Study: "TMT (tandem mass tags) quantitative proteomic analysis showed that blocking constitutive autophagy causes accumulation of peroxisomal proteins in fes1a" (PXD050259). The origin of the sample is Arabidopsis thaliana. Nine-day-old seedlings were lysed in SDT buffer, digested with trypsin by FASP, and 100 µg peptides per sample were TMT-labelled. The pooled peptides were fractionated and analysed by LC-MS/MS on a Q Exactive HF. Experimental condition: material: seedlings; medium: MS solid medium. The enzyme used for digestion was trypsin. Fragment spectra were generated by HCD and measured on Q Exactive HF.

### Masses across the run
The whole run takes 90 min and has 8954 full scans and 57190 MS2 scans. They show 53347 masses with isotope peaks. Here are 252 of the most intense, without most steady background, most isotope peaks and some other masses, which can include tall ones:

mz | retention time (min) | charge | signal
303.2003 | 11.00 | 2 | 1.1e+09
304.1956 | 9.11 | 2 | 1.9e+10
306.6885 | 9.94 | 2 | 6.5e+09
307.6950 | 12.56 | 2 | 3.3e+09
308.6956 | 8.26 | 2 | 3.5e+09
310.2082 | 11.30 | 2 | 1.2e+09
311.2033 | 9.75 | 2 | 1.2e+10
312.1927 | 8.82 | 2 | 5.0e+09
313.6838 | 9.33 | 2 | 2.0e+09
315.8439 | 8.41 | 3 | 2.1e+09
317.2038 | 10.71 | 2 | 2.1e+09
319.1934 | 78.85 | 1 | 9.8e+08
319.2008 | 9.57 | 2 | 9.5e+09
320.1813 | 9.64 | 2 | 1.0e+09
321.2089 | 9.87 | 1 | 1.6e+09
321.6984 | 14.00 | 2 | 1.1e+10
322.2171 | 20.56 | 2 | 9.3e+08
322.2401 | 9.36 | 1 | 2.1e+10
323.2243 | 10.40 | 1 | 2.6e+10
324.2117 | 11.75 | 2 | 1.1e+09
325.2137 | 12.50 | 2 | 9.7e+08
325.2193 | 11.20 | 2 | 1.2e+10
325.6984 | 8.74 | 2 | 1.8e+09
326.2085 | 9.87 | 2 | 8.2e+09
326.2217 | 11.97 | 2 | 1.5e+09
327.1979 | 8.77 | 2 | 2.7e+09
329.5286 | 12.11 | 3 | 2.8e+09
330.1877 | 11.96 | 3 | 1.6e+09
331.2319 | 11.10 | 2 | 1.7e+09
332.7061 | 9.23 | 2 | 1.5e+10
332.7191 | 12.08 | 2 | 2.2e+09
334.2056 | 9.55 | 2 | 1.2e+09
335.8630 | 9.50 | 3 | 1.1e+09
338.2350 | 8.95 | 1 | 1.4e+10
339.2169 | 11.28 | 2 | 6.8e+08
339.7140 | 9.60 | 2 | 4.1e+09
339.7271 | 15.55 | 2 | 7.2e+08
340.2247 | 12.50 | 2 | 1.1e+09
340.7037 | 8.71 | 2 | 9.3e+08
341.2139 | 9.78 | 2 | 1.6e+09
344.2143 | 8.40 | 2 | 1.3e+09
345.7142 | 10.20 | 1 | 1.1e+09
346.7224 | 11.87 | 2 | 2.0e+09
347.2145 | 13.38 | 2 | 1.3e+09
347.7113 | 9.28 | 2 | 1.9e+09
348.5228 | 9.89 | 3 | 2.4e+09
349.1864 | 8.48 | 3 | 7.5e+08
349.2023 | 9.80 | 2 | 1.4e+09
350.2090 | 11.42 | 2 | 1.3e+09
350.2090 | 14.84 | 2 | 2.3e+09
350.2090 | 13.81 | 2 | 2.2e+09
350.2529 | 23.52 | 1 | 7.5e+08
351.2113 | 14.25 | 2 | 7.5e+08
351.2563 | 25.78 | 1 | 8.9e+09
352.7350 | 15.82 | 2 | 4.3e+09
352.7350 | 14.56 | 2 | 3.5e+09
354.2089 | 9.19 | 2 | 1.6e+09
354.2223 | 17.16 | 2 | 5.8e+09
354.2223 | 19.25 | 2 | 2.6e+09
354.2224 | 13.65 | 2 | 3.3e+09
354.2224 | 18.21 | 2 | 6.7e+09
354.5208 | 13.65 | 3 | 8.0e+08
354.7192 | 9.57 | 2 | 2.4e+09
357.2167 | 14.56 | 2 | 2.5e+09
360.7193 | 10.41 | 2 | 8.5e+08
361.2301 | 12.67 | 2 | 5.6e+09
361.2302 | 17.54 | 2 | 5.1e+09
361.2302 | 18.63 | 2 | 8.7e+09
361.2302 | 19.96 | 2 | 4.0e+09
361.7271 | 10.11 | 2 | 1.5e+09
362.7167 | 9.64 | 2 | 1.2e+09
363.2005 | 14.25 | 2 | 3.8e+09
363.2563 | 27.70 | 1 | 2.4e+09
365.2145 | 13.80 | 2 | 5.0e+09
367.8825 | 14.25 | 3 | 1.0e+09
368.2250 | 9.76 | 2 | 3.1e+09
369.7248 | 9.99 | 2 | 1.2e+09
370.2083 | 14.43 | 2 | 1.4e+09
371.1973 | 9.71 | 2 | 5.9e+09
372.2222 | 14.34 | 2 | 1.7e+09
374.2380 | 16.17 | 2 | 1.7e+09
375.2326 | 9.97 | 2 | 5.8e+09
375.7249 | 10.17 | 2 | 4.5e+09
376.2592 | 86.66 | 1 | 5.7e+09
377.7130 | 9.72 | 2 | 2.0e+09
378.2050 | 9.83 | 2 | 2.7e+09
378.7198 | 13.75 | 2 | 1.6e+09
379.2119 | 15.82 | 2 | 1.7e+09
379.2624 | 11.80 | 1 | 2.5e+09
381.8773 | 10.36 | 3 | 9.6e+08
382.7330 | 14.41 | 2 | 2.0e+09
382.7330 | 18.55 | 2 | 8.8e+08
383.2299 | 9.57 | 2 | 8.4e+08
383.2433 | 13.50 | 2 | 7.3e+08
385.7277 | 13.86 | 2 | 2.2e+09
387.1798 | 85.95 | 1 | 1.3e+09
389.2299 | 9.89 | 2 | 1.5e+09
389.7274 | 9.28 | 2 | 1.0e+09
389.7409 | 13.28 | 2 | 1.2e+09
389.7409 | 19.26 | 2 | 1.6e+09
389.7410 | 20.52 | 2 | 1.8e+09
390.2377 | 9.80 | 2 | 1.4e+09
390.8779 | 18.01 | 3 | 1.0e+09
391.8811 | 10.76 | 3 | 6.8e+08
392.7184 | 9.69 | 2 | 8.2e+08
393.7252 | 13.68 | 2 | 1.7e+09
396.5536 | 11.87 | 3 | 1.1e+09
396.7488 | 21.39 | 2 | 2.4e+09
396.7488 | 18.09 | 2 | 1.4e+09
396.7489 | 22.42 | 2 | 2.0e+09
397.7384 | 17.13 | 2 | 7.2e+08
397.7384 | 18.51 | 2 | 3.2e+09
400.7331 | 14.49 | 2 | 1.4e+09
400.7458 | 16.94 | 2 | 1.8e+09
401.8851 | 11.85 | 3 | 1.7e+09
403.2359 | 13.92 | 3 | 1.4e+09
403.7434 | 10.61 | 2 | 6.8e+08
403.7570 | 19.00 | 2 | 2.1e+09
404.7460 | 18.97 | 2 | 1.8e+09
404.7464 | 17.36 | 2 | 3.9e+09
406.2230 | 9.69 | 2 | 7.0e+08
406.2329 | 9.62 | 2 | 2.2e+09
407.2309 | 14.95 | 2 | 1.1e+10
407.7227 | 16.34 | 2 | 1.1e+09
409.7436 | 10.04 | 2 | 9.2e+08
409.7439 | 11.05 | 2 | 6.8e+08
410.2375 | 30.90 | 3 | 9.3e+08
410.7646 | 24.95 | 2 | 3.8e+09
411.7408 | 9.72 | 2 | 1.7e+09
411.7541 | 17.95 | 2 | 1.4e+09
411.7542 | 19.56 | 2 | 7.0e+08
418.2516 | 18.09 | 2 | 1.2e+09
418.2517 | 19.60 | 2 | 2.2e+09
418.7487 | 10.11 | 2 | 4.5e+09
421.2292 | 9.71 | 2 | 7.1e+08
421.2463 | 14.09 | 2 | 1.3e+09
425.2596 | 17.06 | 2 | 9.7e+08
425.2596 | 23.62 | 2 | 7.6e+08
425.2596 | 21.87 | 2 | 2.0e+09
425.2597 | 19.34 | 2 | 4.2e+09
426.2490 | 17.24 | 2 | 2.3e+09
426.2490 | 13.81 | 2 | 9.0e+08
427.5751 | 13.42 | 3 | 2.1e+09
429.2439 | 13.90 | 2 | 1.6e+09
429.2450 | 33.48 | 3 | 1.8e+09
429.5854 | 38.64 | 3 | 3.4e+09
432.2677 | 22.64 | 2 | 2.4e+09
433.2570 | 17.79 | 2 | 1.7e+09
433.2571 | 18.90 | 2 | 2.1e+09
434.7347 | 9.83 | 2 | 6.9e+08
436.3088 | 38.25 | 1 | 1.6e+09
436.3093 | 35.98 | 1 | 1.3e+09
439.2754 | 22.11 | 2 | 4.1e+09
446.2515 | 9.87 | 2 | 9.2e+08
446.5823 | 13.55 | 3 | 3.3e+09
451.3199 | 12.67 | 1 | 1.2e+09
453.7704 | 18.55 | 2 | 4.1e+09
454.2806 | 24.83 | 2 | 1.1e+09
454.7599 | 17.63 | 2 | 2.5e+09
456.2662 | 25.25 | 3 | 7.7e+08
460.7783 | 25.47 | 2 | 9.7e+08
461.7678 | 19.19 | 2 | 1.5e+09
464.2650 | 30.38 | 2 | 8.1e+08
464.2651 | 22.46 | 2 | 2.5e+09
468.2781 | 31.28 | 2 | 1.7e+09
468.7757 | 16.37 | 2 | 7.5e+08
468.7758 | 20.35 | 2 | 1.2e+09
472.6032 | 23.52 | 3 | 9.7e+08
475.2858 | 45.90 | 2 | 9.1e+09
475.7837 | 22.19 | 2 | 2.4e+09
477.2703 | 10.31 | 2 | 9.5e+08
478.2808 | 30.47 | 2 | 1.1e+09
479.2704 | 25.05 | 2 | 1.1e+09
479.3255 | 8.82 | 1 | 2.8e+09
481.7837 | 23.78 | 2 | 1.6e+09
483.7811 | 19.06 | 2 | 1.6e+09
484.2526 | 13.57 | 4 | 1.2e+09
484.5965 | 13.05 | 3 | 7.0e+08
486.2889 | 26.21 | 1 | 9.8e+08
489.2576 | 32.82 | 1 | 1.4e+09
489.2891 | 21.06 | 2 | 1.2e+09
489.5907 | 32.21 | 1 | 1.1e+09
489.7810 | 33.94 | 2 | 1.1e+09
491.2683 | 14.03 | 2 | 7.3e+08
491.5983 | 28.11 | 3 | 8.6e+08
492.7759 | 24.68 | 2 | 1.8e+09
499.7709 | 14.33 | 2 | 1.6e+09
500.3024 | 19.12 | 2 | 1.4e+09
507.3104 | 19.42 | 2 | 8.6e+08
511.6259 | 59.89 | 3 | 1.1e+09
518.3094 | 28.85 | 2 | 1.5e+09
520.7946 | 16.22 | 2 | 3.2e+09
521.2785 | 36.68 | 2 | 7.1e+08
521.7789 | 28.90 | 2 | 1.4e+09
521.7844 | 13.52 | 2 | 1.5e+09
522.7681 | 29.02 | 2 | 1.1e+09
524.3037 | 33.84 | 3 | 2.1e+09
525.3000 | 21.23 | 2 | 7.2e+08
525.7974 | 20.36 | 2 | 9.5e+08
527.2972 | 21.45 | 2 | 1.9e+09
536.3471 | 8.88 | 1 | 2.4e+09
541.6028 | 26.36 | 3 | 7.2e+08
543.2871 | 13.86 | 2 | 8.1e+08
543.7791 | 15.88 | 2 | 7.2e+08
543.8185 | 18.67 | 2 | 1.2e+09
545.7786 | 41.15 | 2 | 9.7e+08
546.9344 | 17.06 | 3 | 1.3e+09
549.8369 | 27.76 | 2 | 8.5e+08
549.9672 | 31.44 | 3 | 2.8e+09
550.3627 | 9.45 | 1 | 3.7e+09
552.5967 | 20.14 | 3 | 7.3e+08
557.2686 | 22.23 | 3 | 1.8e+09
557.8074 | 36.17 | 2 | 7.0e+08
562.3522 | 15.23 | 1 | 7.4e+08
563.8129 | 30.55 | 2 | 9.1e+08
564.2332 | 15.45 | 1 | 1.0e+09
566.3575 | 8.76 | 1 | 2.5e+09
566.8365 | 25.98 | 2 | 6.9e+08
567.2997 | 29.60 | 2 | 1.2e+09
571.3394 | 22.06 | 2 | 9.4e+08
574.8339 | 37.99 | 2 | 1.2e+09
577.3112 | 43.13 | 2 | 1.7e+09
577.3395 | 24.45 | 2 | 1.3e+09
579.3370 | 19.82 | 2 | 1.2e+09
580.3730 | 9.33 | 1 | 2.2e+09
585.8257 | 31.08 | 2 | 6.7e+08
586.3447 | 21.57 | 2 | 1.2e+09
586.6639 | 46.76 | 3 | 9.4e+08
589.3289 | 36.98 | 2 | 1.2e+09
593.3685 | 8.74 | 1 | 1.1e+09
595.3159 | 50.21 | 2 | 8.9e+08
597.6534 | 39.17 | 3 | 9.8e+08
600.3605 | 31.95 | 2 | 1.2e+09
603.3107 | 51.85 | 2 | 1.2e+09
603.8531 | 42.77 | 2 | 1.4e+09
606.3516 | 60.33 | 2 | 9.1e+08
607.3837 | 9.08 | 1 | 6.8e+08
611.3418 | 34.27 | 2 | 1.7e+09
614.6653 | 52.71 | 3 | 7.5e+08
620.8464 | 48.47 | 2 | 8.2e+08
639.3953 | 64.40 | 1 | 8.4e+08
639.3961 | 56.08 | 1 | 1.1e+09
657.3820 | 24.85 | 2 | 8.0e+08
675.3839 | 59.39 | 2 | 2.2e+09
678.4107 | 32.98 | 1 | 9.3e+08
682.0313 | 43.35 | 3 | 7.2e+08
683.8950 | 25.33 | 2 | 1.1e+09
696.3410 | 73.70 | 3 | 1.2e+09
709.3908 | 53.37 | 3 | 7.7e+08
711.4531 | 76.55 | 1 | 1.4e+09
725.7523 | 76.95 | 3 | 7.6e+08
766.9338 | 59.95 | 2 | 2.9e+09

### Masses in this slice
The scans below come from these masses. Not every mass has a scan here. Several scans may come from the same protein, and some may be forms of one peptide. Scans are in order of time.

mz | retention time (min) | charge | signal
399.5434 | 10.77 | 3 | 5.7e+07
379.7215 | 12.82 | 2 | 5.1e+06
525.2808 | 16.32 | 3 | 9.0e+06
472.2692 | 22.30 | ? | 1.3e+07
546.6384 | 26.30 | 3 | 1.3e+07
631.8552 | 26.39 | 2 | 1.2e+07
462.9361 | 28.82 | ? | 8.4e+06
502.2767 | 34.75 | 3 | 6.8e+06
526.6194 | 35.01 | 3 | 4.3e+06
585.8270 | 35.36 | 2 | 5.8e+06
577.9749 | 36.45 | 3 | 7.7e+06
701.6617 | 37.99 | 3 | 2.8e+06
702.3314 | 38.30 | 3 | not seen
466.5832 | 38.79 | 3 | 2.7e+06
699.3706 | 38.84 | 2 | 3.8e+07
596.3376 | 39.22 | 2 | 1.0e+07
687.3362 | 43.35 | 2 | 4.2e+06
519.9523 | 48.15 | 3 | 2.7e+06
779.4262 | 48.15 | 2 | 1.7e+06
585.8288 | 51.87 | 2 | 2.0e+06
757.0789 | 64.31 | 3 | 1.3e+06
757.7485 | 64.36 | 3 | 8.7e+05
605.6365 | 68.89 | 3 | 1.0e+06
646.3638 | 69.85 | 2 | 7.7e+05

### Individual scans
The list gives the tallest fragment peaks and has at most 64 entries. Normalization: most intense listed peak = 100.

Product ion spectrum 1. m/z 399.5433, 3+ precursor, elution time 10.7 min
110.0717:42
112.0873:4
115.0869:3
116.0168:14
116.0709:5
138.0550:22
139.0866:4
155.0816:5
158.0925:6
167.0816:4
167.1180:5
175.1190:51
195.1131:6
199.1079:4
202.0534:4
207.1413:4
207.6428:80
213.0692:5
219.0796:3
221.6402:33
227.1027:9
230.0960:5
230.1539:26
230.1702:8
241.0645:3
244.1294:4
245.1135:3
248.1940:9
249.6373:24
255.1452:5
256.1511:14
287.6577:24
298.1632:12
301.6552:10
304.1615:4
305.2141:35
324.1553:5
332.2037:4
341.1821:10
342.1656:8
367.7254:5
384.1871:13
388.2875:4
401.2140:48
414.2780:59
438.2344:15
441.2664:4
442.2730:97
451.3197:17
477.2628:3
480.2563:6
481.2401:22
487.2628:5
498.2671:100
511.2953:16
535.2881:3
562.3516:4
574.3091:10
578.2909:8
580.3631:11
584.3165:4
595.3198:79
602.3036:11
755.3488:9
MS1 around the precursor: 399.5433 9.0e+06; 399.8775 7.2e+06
Ions assigned: y1 = 175.1190 | y2 = 304.1615 | y3 = 401.2140 | y4 = 498.2671 | y4²⁺ = 249.6373 | y5 = 595.3198 | y5²⁺ = 298.1632 | y6 = 755.3488 | b1 = 442.2730 | b1²⁺ = 221.6402 | b2 = 602.3036 | b2²⁺ = 301.6552 | y1-NH3 = 158.0925 | y3-NH3 = 384.1871 | y4-H2O = 480.2563 | y4-NH3 = 481.2401 | y5-NH3 = 578.2909 | a1 = 414.2780 | a2 = 574.3091 | int(PP-CO) = 167.1180 | int(PP) = 195.1131 | int(PE-CO) = 199.1079 | int(PE) = 227.1027 | int(PPE) = 324.1553 | immonium H = 110.0717 | immonium R-NH3 = 112.0873 | tag ion = 305.2141
Proposed sequence: [TMTpro]-HC[Carbamidomethyl]PPPER [very strong]

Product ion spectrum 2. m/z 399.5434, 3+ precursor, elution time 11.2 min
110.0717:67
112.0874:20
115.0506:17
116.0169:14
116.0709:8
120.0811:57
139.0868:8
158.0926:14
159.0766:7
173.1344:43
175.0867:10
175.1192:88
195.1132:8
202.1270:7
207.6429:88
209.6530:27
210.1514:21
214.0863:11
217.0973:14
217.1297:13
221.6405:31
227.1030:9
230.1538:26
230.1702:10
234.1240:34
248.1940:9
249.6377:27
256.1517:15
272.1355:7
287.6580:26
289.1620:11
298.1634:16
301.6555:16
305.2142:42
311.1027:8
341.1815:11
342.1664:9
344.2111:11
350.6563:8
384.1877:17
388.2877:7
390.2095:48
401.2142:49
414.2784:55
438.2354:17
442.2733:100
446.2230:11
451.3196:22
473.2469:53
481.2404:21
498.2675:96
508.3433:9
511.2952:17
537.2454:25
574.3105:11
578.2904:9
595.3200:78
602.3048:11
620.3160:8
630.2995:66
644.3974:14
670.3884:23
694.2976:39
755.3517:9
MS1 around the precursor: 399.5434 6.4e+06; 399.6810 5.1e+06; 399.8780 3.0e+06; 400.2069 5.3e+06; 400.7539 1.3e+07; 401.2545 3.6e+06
The same precursor as scan 1. The peaks in common include that scan's b2²⁺, y1, y3, y4, y4²⁺, y5, y5²⁺ and y6.
Ions assigned: y1 = 175.1192 | y3 = 401.2142 | y4 = 498.2675 | y4²⁺ = 249.6377 | y5 = 595.3200 | y5²⁺ = 298.1634 | y6 = 755.3517 | b1 = 442.2733 | b1²⁺ = 221.6405 | b2 = 602.3048 | b2²⁺ = 301.6555 | y1-NH3 = 158.0926 | y3-NH3 = 384.1877 | y4-NH3 = 481.2404 | y5-NH3 = 578.2904 | y5-H2O²⁺ = 289.1620 | a1 = 414.2784 | a2 = 574.3105 | int(PP) = 195.1132 | int(PE) = 227.1030 | immonium H = 110.0717 | immonium R-NH3 = 112.0874 | tag ion = 305.2142
Proposed sequence: [TMTpro]-HC[Carbamidomethyl]PPPER [very strong]

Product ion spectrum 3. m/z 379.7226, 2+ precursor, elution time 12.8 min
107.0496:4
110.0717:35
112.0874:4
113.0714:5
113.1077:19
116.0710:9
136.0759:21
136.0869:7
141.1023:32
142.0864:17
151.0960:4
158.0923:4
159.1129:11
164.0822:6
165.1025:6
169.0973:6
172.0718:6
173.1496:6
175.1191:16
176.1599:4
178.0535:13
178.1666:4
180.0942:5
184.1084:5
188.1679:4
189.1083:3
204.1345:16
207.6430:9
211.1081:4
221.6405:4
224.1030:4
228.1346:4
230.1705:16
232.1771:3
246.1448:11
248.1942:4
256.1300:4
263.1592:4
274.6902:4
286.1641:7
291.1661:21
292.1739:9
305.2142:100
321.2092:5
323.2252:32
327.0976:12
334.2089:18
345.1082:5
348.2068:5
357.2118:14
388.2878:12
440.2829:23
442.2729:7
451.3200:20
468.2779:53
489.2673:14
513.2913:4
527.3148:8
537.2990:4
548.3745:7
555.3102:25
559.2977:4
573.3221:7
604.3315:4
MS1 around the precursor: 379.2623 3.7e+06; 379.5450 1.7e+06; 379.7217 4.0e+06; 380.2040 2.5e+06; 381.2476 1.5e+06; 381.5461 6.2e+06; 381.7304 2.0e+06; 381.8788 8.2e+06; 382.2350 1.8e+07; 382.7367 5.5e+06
Ions assigned: none made
Proposed sequence: unidentified

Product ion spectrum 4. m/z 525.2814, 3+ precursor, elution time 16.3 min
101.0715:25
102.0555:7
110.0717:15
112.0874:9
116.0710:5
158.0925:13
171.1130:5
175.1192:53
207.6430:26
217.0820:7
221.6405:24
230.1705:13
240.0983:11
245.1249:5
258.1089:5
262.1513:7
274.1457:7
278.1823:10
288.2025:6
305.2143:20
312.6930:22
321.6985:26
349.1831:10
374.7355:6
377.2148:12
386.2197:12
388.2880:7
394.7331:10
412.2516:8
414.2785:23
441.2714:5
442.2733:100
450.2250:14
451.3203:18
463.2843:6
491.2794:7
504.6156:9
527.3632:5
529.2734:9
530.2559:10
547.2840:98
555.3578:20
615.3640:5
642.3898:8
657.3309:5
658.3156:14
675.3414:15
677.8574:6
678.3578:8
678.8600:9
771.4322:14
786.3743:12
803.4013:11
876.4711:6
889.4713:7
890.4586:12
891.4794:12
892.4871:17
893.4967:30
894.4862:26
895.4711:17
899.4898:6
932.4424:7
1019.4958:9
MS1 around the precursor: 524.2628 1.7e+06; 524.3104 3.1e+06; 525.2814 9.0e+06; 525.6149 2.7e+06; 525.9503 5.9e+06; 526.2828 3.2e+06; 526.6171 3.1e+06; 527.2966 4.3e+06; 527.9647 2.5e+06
Ions assigned: y1 = 175.1192 | y2 = 262.1513 | y3 = 349.1831 | y5 = 547.2840 | y5²⁺ = 274.1457 | y6 = 675.3414 | y7 = 803.4013 | y8 = 932.4424 | b1 = 442.2733 | b1²⁺ = 221.6405 | b2 = 555.3578 | b2²⁺ = 278.1823 | b3 = 642.3898 | b3²⁺ = 321.6985 | b4 = 771.4322 | b4²⁺ = 386.2197 | b5 = 899.4898 | y1-NH3 = 158.0925 | y2-NH3 = 245.1249 | y5-H2O = 529.2734 | y5-NH3 = 530.2559 | y6-H2O = 657.3309 | y6-NH3 = 658.3156 | y7-NH3 = 786.3743 | b3-H2O²⁺ = 312.6930 | b4-H2O²⁺ = 377.2148 | a1 = 414.2785 | a2 = 527.3632 | int(SE) = 217.0820 | int(EQ-H2O) = 240.0983 | int(EQ) = 258.1089 | immonium Q = 101.0715 | immonium E = 102.0555 | immonium H = 110.0717 | immonium R-NH3 = 112.0874 | tag ion = 305.2143
Proposed sequence: [TMTpro]-HLSEQQPTSSR [very strong]

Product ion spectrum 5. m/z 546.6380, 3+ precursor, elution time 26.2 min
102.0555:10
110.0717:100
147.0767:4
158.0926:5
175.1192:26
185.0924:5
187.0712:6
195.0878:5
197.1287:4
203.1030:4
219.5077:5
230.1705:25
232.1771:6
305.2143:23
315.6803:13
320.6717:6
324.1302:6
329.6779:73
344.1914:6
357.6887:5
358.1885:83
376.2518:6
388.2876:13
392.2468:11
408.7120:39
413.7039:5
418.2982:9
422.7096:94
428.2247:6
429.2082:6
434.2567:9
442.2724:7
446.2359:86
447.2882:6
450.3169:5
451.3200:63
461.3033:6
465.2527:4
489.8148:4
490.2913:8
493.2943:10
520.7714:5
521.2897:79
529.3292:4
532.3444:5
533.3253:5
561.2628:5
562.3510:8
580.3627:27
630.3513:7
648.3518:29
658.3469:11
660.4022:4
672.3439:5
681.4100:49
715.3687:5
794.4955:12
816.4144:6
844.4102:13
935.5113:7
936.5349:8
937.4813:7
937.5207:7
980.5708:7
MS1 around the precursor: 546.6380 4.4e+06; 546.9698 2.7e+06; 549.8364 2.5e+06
Ions assigned: y1 = 451.3200 | y2 = 580.3627 | y3 = 681.4100 | y4 = 794.4955 | b1 = 392.2468 | b2 = 521.2897 | b3 = 658.3469 | b3²⁺ = 329.6779 | b4 = 715.3687 | b4²⁺ = 358.1885 | b5 = 844.4102 | b5²⁺ = 422.7096 | y2-H2O = 562.3510 | b3-H2O²⁺ = 320.6717 | b5-H2O²⁺ = 413.7039 | b7-H2O²⁺ = 520.7714 | a2 = 493.2943 | a3 = 630.3513 | a5 = 816.4144 | int(GE) = 187.0712 | int(HG) = 195.0878 | int(EHG) = 324.1302 | immonium E = 102.0555 | immonium H = 110.0717 | tag ion = 305.2143
Proposed sequence: [TMTpro]-SEHGEITEK[TMTpro] [very strong]

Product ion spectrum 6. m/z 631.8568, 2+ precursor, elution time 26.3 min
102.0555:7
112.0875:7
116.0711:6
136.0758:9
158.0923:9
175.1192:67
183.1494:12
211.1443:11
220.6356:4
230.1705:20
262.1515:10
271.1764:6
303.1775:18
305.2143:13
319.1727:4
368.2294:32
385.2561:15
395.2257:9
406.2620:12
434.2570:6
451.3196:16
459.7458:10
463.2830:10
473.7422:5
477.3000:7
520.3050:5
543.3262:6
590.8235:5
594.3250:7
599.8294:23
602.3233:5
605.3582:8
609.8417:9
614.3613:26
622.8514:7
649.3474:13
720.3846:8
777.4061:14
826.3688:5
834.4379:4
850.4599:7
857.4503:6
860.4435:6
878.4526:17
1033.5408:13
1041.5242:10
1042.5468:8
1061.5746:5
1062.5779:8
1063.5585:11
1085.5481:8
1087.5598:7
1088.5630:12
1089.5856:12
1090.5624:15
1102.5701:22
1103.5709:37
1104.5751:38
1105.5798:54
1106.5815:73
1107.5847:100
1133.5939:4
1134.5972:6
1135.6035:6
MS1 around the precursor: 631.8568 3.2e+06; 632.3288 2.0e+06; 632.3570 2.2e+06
Ions assigned: y1 = 175.1192 | y3 = 385.2561 | y5 = 543.3262 | y6 = 614.3613 | y8 = 857.4503 | b1 = 406.2620 | b2 = 520.3050 | b3 = 649.3474 | b4 = 720.3846 | b5 = 777.4061 | b6 = 878.4526 | y1-NH3 = 158.0923 | y2-NH3 = 271.1764 | y3-NH3 = 368.2294 | b6-H2O = 860.4435 | a6 = 850.4599 | parent-H2O²⁺ = 622.8514 | immonium E = 102.0555 | immonium R-NH3 = 112.0875 | tag ion = 305.2143
Proposed sequence: [TMTpro]-TNEAGTPLR [very strong]

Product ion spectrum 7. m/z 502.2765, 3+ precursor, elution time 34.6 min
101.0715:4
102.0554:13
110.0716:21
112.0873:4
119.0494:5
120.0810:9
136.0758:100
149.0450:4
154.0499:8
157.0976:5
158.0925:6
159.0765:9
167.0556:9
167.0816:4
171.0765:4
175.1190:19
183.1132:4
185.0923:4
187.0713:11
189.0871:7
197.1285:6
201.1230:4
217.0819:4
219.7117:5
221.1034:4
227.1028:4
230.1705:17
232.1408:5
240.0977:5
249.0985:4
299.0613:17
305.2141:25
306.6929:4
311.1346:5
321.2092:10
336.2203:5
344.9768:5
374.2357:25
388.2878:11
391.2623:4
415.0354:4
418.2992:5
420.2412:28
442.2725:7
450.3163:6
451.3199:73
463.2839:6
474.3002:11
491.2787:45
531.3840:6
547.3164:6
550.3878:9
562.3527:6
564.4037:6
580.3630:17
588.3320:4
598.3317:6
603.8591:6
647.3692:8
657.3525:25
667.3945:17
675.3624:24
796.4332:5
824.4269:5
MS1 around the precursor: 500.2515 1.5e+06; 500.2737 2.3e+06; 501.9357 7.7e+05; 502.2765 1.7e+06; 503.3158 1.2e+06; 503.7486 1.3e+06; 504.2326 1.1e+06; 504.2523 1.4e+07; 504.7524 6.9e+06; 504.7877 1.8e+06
Ions assigned: y1 = 451.3199 | y2 = 580.3630 | y3 = 667.3945 | b1 = 420.2412 | b2 = 491.2787 | b3 = 588.3320 | b4 = 675.3624 | y2-H2O = 562.3527 | b4-H2O = 657.3525 | a2 = 463.2839 | a4 = 647.3692 | int(PS-CO) = 157.0976 | int(PS-H2O) = 167.0816 | int(PS) = 185.0923 | int(SE-CO) = 189.0871 | int(SE) = 217.0819 | immonium E = 102.0554 | immonium Y = 136.0758 | tag ion = 305.2141
Proposed sequence: [TMTpro]-DAPSYSEK[TMTpro] [very strong]

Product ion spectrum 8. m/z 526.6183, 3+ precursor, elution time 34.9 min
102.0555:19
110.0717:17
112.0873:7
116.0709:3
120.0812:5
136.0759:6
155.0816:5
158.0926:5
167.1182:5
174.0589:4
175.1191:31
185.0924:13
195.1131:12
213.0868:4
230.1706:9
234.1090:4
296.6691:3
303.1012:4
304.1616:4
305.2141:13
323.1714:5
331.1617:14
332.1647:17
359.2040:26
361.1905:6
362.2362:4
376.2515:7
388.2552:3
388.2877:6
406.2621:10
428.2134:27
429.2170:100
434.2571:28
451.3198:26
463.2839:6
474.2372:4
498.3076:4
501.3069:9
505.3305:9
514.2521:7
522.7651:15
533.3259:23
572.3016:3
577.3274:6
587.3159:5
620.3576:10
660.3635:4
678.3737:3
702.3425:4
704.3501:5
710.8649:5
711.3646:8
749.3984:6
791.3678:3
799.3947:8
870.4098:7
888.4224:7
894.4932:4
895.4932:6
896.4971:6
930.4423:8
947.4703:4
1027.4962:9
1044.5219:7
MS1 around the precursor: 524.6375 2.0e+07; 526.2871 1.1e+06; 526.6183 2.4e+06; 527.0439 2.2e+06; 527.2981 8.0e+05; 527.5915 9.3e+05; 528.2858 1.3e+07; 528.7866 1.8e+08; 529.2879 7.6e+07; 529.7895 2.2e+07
Ions assigned: y1 = 175.1191 | y4²⁺ = 296.6691 | y5²⁺ = 361.1905 | y7 = 947.4703 | y7²⁺ = 474.2372 | y8 = 1044.5219 | y8²⁺ = 522.7651 | y9²⁺ = 572.3016 | b1 = 434.2571 | b2 = 533.3259 | y1-NH3 = 158.0926 | y5-NH3 = 704.3501 | y7-NH3 = 930.4423 | y8-NH3 = 1027.4962 | y8-NH3²⁺ = 514.2521 | a1 = 406.2621 | a2 = 505.3305 | immonium E = 102.0555 | immonium R-NH3 = 112.0873 | immonium F = 120.0812 | tag ion = 305.2141
Proposed sequence: [TMTpro]-EVPPEEFNRR as its M+1 isotope [very strong]

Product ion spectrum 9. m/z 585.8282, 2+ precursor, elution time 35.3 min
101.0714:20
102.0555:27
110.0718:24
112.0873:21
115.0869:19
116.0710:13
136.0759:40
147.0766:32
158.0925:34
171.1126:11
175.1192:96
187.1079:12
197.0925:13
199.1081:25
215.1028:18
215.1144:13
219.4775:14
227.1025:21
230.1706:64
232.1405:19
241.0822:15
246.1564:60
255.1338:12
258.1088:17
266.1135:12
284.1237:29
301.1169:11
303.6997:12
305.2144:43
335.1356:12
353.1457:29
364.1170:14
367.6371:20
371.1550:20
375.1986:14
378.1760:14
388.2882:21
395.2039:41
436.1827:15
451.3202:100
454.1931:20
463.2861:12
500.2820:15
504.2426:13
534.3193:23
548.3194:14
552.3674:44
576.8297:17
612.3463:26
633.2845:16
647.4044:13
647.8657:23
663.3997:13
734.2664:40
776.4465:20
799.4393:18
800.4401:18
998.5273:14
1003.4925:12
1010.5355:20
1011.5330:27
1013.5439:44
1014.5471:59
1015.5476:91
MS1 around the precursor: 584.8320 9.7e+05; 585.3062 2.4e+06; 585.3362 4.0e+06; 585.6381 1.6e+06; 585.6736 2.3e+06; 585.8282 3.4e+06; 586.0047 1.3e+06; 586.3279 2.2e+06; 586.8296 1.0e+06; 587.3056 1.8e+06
Ions assigned: y1 = 175.1192 | y2 = 232.1405 | y3 = 395.2039 | b2 = 463.2861 | b3 = 534.3193 | b4 = 647.4044 | b5 = 776.4465 | y1-NH3 = 158.0925 | y2-NH3 = 215.1144 | y3-NH3 = 378.1760 | immonium E = 102.0555 | immonium R-NH3 = 112.0873 | immonium Y = 136.0759 | tag ion = 305.2144
Proposed sequence: [TMTpro]-ASALEYGR [moderate]; alternatively [TMTpro]-ASAIEYGR [very weak]
The sequence fits with Ile and with Leu.

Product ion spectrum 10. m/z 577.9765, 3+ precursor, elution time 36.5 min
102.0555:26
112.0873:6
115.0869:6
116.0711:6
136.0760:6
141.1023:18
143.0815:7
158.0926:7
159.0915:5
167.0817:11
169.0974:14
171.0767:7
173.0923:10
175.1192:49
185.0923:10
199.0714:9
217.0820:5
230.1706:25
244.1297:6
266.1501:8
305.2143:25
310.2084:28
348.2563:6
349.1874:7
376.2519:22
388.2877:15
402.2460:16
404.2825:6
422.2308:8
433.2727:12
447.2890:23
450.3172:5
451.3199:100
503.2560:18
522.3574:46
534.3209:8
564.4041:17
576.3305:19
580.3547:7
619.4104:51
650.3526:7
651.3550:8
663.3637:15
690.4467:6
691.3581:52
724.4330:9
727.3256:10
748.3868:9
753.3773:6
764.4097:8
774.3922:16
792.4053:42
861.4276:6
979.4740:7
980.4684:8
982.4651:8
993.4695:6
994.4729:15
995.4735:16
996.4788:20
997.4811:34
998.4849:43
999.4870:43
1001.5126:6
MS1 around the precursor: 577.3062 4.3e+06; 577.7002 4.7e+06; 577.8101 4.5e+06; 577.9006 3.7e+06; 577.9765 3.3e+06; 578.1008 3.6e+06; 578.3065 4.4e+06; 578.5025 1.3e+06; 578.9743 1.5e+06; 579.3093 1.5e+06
Ions assigned: y1 = 451.3199 | y2 = 564.4041 | y3 = 724.4330 | b1 = 433.2727 | b2 = 534.3209 | b3 = 663.3637 | b4 = 792.4053 | b4-H2O = 774.3922 | b5-H2O = 861.4276 | a4 = 764.4097 | immonium E = 102.0555 | tag ion = 305.2143
Proposed sequence: [TMTpro]-QTEESEC[Carbamidomethyl]LK[TMTpro] [very strong]

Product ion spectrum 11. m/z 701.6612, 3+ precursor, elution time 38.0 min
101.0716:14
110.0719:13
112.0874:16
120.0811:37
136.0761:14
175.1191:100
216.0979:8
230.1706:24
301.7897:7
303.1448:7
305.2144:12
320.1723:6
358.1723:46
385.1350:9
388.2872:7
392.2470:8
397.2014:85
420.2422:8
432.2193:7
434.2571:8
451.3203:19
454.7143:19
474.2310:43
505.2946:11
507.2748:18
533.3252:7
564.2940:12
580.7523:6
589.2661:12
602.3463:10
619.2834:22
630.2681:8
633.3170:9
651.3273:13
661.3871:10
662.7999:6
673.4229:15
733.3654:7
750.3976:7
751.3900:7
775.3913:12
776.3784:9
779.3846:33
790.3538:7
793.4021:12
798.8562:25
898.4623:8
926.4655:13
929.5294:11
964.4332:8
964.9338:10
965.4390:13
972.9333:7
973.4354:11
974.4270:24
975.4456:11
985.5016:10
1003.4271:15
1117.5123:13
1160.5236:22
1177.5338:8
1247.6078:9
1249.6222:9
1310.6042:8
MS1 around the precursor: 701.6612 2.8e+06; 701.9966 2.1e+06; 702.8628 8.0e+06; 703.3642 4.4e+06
Ions assigned: y1 = 175.1191 | y4 = 474.2310 | y6 = 793.4021 | y6²⁺ = 397.2014 | y7²⁺ = 454.7143 | y10 = 1177.5338 | y10²⁺ = 589.2661 | y11²⁺ = 662.7999 | y14²⁺ = 798.8562 | b1 = 392.2470 | b2 = 507.2748 | b3 = 564.2940 | b4 = 651.3273 | b5 = 779.3846 | b15²⁺ = 964.9338 | y6-H2O = 775.3913 | y10-NH3²⁺ = 580.7523 | b4-H2O = 633.3170 | a5 = 751.3900 | int(SQ) = 216.0979 | int(YR) = 320.1723 | int(PGDD) = 385.1350 | immonium Q = 101.0716 | immonium R-NH3 = 112.0874 | immonium F = 120.0811 | immonium Y = 136.0761 | tag ion = 305.2144 | b15²⁺ isotope = 965.4390
Proposed sequence: [TMTpro]-SDGSQFPGDDYRPSDR [very strong]

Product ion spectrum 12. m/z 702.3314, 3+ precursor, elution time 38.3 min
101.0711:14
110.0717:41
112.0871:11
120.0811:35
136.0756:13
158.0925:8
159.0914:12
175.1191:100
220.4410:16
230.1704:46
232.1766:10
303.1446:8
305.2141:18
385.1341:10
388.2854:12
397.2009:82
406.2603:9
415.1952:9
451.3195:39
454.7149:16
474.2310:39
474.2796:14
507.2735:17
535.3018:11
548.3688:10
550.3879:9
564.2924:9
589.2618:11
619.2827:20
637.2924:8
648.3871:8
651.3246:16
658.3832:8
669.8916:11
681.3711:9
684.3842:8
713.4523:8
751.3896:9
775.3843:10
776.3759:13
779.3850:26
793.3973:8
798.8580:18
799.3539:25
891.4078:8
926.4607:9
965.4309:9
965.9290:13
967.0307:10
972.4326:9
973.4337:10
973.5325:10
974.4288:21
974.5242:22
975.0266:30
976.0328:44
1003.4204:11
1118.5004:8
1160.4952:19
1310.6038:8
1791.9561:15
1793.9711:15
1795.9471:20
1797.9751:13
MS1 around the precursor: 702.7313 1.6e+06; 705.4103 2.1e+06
Ions assigned: y1 = 175.1191 | y4 = 474.2310 | y6 = 793.3973 | y6²⁺ = 397.2009 | y7²⁺ = 454.7149 | y10²⁺ = 589.2618 | y14²⁺ = 798.8580 | b2 = 507.2735 | b3 = 564.2924 | b4 = 651.3246 | b5 = 779.3850 | b6 = 926.4607 | y1-NH3 = 158.0925 | y6-H2O = 775.3843 | y6-NH3 = 776.3759 | y7-NH3 = 891.4078 | y10-NH3 = 1160.4952 | a5 = 751.3896 | int(PGDD) = 385.1341 | immonium Q = 101.0711 | immonium R-NH3 = 112.0871 | immonium F = 120.0811 | immonium Y = 136.0756 | tag ion = 305.2141 | y14²⁺ isotope = 799.3539
Proposed sequence: [TMTpro]-SDGSQFPGDDYRPSDR as its M+2 isotope [very strong]

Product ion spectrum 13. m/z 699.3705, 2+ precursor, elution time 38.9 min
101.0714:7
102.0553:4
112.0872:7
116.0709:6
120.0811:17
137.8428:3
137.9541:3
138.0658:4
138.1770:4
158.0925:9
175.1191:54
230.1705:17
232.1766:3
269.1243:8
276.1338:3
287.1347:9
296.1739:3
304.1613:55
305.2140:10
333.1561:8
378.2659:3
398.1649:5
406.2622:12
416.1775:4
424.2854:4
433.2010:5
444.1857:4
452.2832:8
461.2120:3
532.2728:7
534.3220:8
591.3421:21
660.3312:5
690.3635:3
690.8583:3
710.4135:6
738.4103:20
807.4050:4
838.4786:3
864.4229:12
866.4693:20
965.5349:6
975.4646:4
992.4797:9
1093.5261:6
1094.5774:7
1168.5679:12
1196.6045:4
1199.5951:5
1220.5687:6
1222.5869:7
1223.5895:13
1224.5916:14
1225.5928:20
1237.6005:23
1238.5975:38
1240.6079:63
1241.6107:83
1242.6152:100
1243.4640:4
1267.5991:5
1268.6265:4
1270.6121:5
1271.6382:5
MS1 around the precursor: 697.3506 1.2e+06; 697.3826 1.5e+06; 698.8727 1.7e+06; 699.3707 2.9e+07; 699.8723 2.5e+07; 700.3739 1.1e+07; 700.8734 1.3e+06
Ions assigned: y1 = 175.1191 | y2 = 304.1613 | y3 = 433.2010 | y4 = 532.2728 | y5 = 660.3312 | y6 = 807.4050 | y7 = 864.4229 | y8 = 992.4797 | b1 = 406.2622 | b2 = 534.3220 | b3 = 591.3421 | b4 = 738.4103 | b5 = 866.4693 | b6 = 965.5349 | b7 = 1094.5774 | y1-NH3 = 158.0925 | y2-NH3 = 287.1347 | y3-NH3 = 416.1775 | a1 = 378.2659 | a4 = 710.4135 | a5 = 838.4786 | parent-H2O²⁺ = 690.3635 | parent-NH3²⁺ = 690.8583 | int(QGF) = 333.1561 | int(QGFQ) = 461.2120 | immonium Q = 101.0714 | immonium E = 102.0553 | immonium R-NH3 = 112.0872 | immonium F = 120.0811 | tag ion = 305.2140
Proposed sequence: [TMTpro]-TQGFQVEER [very strong]

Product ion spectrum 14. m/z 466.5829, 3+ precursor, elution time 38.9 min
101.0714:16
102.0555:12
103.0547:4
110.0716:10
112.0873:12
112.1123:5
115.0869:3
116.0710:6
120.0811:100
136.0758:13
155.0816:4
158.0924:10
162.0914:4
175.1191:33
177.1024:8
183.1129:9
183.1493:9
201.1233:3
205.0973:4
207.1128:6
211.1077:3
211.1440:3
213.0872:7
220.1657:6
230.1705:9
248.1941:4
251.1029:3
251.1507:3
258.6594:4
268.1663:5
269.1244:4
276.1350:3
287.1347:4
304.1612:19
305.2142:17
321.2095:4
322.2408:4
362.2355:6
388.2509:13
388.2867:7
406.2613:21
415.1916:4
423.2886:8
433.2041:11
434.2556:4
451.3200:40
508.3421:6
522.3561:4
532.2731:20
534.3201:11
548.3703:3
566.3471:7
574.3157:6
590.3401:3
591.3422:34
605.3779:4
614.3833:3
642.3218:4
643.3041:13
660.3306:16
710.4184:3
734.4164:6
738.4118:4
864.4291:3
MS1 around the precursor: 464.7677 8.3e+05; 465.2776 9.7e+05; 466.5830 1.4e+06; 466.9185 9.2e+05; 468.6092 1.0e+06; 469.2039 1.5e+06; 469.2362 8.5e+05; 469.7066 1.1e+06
Same neutral mass as scan 13, at another charge and at about the same time. The peaks in common include scan 13's b3, b4, y1, y2, y3, y4, y5 and y7.
Ions assigned: y1 = 175.1191 | y2 = 304.1612 | y3 = 433.2041 | y4 = 532.2731 | y5 = 660.3306 | y7 = 864.4291 | b1 = 406.2613 | b2 = 534.3201 | b3 = 591.3422 | b4 = 738.4118 | y1-NH3 = 158.0924 | y2-NH3 = 287.1347 | y3-H2O = 415.1916 | y5-H2O = 642.3218 | y5-NH3 = 643.3041 | b3-NH3 = 574.3157 | a4 = 710.4184 | int(GF-CO) = 177.1024 | int(GF) = 205.0973 | int(FQ) = 276.1350 | immonium Q = 101.0714 | immonium E = 102.0555 | immonium R-NH3 = 112.0873 | immonium F = 120.0811 | tag ion = 305.2142
Proposed sequence: [TMTpro]-TQGFQVEER [very strong]

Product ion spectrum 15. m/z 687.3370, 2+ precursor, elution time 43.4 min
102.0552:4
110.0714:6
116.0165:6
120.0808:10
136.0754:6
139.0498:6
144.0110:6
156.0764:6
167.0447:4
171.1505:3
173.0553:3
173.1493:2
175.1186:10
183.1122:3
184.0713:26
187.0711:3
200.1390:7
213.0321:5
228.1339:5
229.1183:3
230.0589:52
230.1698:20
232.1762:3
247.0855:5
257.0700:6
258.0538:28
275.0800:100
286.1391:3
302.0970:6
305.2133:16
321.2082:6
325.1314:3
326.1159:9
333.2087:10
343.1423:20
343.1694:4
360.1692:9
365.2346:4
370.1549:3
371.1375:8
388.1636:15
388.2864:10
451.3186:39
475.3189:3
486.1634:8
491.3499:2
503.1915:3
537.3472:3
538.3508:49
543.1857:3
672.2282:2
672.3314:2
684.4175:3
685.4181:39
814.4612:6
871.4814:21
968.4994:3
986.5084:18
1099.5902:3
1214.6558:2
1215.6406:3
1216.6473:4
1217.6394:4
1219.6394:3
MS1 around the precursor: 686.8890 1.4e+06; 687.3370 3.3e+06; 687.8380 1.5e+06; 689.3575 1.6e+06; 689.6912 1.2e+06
Ions assigned: y1 = 451.3186 | y2 = 538.3508 | y3 = 685.4181 | y4 = 814.4612 | y5 = 871.4814 | y6 = 986.5084 | y7 = 1099.5902 | b2 = 275.0800 | b3 = 388.1636 | b4 = 503.1915 | y6-H2O = 968.4994 | b2-H2O = 257.0700 | b2-NH3 = 258.0538 | b3-H2O = 370.1549 | b3-NH3 = 371.1375 | b4-NH3 = 486.1634 | b5-NH3 = 543.1857 | b6-NH3 = 672.2282 | a2 = 247.0855 | a3 = 360.1692 | int(DG) = 173.0553 | int(GE) = 187.0711 | int(NI-CO) = 200.1390 | int(NI) = 228.1339 | int(ID) = 229.1183 | int(IDG) = 286.1391 | int(DGE) = 302.0970 | immonium E = 102.0552 | immonium F = 120.0808 | tag ion = 305.2133
Proposed sequence: C[Carbamidomethyl]NIDGEFSK[TMTpro] [very strong]

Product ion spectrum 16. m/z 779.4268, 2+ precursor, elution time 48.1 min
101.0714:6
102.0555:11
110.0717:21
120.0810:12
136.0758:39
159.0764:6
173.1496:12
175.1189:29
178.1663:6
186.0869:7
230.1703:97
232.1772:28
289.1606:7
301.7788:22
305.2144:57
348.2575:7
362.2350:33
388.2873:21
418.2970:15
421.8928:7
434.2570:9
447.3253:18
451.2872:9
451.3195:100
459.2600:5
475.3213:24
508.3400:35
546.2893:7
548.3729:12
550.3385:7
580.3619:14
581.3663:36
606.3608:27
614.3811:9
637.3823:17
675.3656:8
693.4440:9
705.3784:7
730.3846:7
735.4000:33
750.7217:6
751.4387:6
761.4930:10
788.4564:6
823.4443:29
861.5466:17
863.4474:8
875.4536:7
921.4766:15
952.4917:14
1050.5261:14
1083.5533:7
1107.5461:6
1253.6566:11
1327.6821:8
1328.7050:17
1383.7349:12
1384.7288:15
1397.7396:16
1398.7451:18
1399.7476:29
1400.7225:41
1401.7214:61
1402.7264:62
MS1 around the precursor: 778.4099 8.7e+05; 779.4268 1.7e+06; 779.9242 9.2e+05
Ions assigned: y1 = 451.3195 | y2 = 508.3400 | y3 = 637.3823 | y5 = 823.4443 | y6 = 952.4917 | b1 = 362.2350 | b2 = 475.3213 | b3 = 606.3608 | b4 = 735.4000 | b6 = 921.4766 | b7 = 1050.5261 | b8 = 1107.5461 | a2 = 447.3253 | immonium E = 102.0555 | tag ion = 305.2144
Proposed sequence: [TMTpro]-GLMEGEEGK[TMTpro] [very strong]

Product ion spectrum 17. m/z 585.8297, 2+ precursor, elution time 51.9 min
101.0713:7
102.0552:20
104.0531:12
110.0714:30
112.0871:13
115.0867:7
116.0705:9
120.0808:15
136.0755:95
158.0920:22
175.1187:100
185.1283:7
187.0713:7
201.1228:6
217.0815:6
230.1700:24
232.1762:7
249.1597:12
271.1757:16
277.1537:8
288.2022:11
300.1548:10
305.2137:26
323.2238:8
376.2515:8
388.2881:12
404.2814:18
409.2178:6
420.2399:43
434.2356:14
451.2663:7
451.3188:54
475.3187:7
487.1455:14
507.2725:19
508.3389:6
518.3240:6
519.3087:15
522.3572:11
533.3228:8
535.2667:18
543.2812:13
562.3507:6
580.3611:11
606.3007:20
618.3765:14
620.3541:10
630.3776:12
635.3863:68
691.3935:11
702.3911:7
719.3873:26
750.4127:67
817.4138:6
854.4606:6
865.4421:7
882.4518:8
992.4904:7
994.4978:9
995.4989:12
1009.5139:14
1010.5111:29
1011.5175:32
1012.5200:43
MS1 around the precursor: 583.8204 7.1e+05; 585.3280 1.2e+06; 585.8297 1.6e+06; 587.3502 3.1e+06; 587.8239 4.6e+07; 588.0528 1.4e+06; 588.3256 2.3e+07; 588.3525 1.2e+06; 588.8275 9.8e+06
Ions assigned: y1 = 175.1187 | y2 = 288.2022 | y3 = 451.2663 | y5 = 635.3863 | y6 = 750.4127 | b1 = 420.2399 | b2 = 535.2667 | b3 = 606.3007 | b4 = 719.3873 | b5 = 882.4518 | y1-NH3 = 158.0920 | y2-NH3 = 271.1757 | y3-NH3 = 434.2356 | a2 = 507.2725 | a4 = 691.3935 | a5 = 854.4606 | int(AL) = 185.1283 | int(DA) = 187.0713 | int(LY-CO) = 249.1597 | int(LY) = 277.1537 | int(DAL) = 300.1548 | immonium R-NH3 = 112.0871 | immonium Y = 136.0755 | tag ion = 305.2137
Proposed sequence: [TMTpro]-DDALYLR as its M+1 isotope [very strong]

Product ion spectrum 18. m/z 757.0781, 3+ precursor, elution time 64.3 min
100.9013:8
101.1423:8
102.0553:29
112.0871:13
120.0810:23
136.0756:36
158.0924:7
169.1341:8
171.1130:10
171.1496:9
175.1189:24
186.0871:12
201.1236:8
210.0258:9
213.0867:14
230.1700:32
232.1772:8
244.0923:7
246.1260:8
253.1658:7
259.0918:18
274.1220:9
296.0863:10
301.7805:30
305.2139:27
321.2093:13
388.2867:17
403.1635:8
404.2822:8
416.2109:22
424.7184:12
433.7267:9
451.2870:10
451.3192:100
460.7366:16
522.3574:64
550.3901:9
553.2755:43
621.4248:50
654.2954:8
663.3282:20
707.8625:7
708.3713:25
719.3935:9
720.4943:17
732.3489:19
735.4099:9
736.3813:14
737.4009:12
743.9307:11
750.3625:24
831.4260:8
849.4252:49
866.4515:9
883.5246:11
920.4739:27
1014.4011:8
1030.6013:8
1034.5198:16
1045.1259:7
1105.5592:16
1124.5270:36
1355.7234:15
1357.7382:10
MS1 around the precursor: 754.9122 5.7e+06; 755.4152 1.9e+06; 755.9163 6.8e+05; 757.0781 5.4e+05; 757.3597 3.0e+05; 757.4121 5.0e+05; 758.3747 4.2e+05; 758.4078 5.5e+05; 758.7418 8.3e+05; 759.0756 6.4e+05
Ions assigned: y1 = 451.3192 | y2 = 522.3574 | y3 = 621.4248 | y4 = 720.4943 | b3 = 663.3282 | b4 = 750.3625 | b5 = 849.4252 | b6 = 920.4739 | b7 = 1034.5198 | b8 = 1105.5592 | y2-NH3²⁺ = 253.1658 | b4-H2O = 732.3489 | b5-H2O = 831.4260 | immonium E = 102.0553 | tag ion = 305.2139
Proposed sequence: [TMTpro]-QDDSVANAEDSLVVAK[TMTpro] [very strong]

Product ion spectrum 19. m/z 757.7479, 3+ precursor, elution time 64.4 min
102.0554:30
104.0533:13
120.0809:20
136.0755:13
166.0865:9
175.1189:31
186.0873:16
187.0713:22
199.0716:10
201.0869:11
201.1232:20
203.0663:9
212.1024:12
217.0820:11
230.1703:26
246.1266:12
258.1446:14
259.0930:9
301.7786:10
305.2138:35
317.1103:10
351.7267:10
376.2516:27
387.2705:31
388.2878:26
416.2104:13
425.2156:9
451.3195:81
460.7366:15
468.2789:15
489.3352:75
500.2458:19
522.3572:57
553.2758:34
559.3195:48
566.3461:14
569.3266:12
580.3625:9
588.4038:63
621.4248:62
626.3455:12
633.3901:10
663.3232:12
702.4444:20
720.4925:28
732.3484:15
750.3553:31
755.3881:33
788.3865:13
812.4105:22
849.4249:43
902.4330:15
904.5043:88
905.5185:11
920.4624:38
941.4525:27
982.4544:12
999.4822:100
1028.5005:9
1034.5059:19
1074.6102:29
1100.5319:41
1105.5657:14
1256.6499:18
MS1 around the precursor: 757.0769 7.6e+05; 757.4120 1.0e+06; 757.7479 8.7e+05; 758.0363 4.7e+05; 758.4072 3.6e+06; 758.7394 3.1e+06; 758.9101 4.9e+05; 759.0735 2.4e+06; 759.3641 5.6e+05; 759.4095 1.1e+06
Ions assigned: y1 = 451.3195 | y2 = 522.3572 | y3 = 621.4248 | y4 = 720.4925 | b3 = 663.3232 | b4 = 750.3553 | b5 = 849.4249 | b6 = 920.4624 | b7 = 1034.5059 | b4-H2O = 732.3484 | int(SVA) = 258.1446 | immonium E = 102.0554 | tag ion = 305.2138
Proposed sequence: [TMTpro]-QDDSVANAEDSLVVAK[TMTpro] as its M+2 isotope [very strong]

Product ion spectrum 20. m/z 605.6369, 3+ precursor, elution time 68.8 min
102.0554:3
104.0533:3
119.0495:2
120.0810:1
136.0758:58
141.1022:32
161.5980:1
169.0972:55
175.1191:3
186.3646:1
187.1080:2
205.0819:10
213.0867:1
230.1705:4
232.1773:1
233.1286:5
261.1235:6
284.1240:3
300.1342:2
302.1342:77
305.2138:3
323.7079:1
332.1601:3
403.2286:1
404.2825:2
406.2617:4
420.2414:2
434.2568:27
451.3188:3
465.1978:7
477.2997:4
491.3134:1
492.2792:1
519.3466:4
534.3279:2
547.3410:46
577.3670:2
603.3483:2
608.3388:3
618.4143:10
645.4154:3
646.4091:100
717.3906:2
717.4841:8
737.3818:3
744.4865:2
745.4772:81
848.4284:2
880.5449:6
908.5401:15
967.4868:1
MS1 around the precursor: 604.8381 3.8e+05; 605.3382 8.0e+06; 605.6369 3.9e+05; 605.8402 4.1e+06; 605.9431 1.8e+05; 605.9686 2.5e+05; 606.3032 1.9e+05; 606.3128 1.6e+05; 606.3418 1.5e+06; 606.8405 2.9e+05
Ions assigned: y1 = 175.1191 | y3 = 403.2286 | y5 = 603.3483 | y6 = 717.3906 | y7 = 848.4284 | b1 = 406.2617 | b2 = 477.2997 | b3 = 608.3388 | b4 = 737.3818 | immonium E = 102.0554 | immonium M = 104.0533 | tag ion = 305.2138
Proposed sequence: [TMTpro]-TAMETEMNSIVER [strong]

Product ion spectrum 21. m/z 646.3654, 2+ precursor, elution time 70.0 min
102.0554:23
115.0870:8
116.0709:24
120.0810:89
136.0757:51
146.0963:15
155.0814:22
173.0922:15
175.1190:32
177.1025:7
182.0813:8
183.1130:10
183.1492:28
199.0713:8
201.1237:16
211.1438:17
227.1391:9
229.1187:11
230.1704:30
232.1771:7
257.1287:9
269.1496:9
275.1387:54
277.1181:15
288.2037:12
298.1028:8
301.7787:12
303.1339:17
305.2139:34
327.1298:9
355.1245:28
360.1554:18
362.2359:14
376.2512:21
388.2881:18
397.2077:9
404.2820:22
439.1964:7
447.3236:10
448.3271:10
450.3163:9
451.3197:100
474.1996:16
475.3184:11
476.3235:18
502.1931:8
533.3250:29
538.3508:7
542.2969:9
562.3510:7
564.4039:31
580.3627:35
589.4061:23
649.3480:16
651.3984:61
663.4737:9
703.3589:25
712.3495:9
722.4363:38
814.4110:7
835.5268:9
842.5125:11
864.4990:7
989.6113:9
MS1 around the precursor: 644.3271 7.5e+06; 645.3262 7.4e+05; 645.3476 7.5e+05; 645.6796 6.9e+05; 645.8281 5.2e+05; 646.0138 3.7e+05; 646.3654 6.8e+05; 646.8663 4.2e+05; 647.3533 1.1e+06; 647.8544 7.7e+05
Ions assigned: none made
Proposed sequence: no reliable match

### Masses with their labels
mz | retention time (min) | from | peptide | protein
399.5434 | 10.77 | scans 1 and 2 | [TMTpro]-HC[Carbamidomethyl]PPPER | At1g04430 (or a close relative)
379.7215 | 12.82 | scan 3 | unassigned | -
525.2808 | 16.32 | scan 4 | [TMTpro]-HLSEQQPTSSR | T11I11.160
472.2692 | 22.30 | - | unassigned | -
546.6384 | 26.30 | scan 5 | [TMTpro]-SEHGEITEK[TMTpro] | PDZ domain-containing protein (A0A654GC64)
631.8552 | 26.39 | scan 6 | [TMTpro]-TNEAGTPLR | VTE1
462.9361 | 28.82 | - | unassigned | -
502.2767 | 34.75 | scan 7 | [TMTpro]-DAPSYSEK[TMTpro] | VTE1
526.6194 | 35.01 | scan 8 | [TMTpro]-EVPPEEFNRR as its M+1 isotope | VTE1
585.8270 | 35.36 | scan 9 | [TMTpro]-ASALEYGR (I or L uncertain) | At1g04430 (or a close relative)
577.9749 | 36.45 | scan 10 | [TMTpro]-QTEESEC[Carbamidomethyl]LK[TMTpro] | UGT72B1
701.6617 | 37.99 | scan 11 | [TMTpro]-SDGSQFPGDDYRPSDR | T11I11.160
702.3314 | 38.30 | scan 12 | [TMTpro]-SDGSQFPGDDYRPSDR as its M+2 isotope | T11I11.160
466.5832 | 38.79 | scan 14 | [TMTpro]-TQGFQVEER | BCAT3
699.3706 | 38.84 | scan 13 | [TMTpro]-TQGFQVEER | BCAT3
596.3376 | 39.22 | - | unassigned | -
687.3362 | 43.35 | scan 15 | C[Carbamidomethyl]NIDGEFSK[TMTpro] | BCAT3
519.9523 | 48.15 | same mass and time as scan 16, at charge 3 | [TMTpro]-GLMEGEEGK[TMTpro] | UGT72B1
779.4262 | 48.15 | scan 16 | [TMTpro]-GLMEGEEGK[TMTpro] | UGT72B1
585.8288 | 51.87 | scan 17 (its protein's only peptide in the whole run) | [TMTpro]-DDALYLR as its M+1 isotope | HSP23.6 (rests on one peptide)
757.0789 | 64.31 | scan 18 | [TMTpro]-QDDSVANAEDSLVVAK[TMTpro] | At1g04430
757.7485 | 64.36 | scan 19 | [TMTpro]-QDDSVANAEDSLVVAK[TMTpro] as its M+2 isotope | At1g04430
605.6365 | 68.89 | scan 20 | [TMTpro]-TAMETEMNSIVER | PDZ domain-containing protein (A0A654GC64)
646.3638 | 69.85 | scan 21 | unassigned | -

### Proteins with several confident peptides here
- Scans 1, 2, 9, 18 and 19: 3 peptides of Probable methyltransferase PMT8 (At1g04430, Q940J9). These scans cover residues 39-46, 67-82 and 121-127 of its 623 residues. 2 of the peptides could also come from a close relative.
- Scans 4, 11 and 12: 2 peptides of AT4g34920/F11I11_160 (T11I11.160, Q9SW43). These scans cover residues 28-43 and 232-242 of its 318 residues.
- Scans 5 and 20: 2 peptides of PDZ domain-containing protein (AN1_LOCUS26087, A0A654GC64). These scans cover residues 56-68 and 109-117 of its 284 residues.
- Scans 6, 7 and 8: 3 peptides of Tocopherol cyclase, chloroplastic (VTE1, Q94FY7). These scans cover residues 185-194, 285-292 and 386-394 of its 488 residues.
- Scans 10 and 16: 2 peptides of UDP-glycosyltransferase 72B1 (UGT72B1, Q9M156). These scans cover residues 252-260 and 425-433 of its 480 residues.
- Scans 13, 14 and 15: 2 peptides of Branched-chain-amino-acid aminotransferase 3, chloroplastic (BCAT3, Q9M401). These scans cover residues 99-107 and 333-341 of its 413 residues.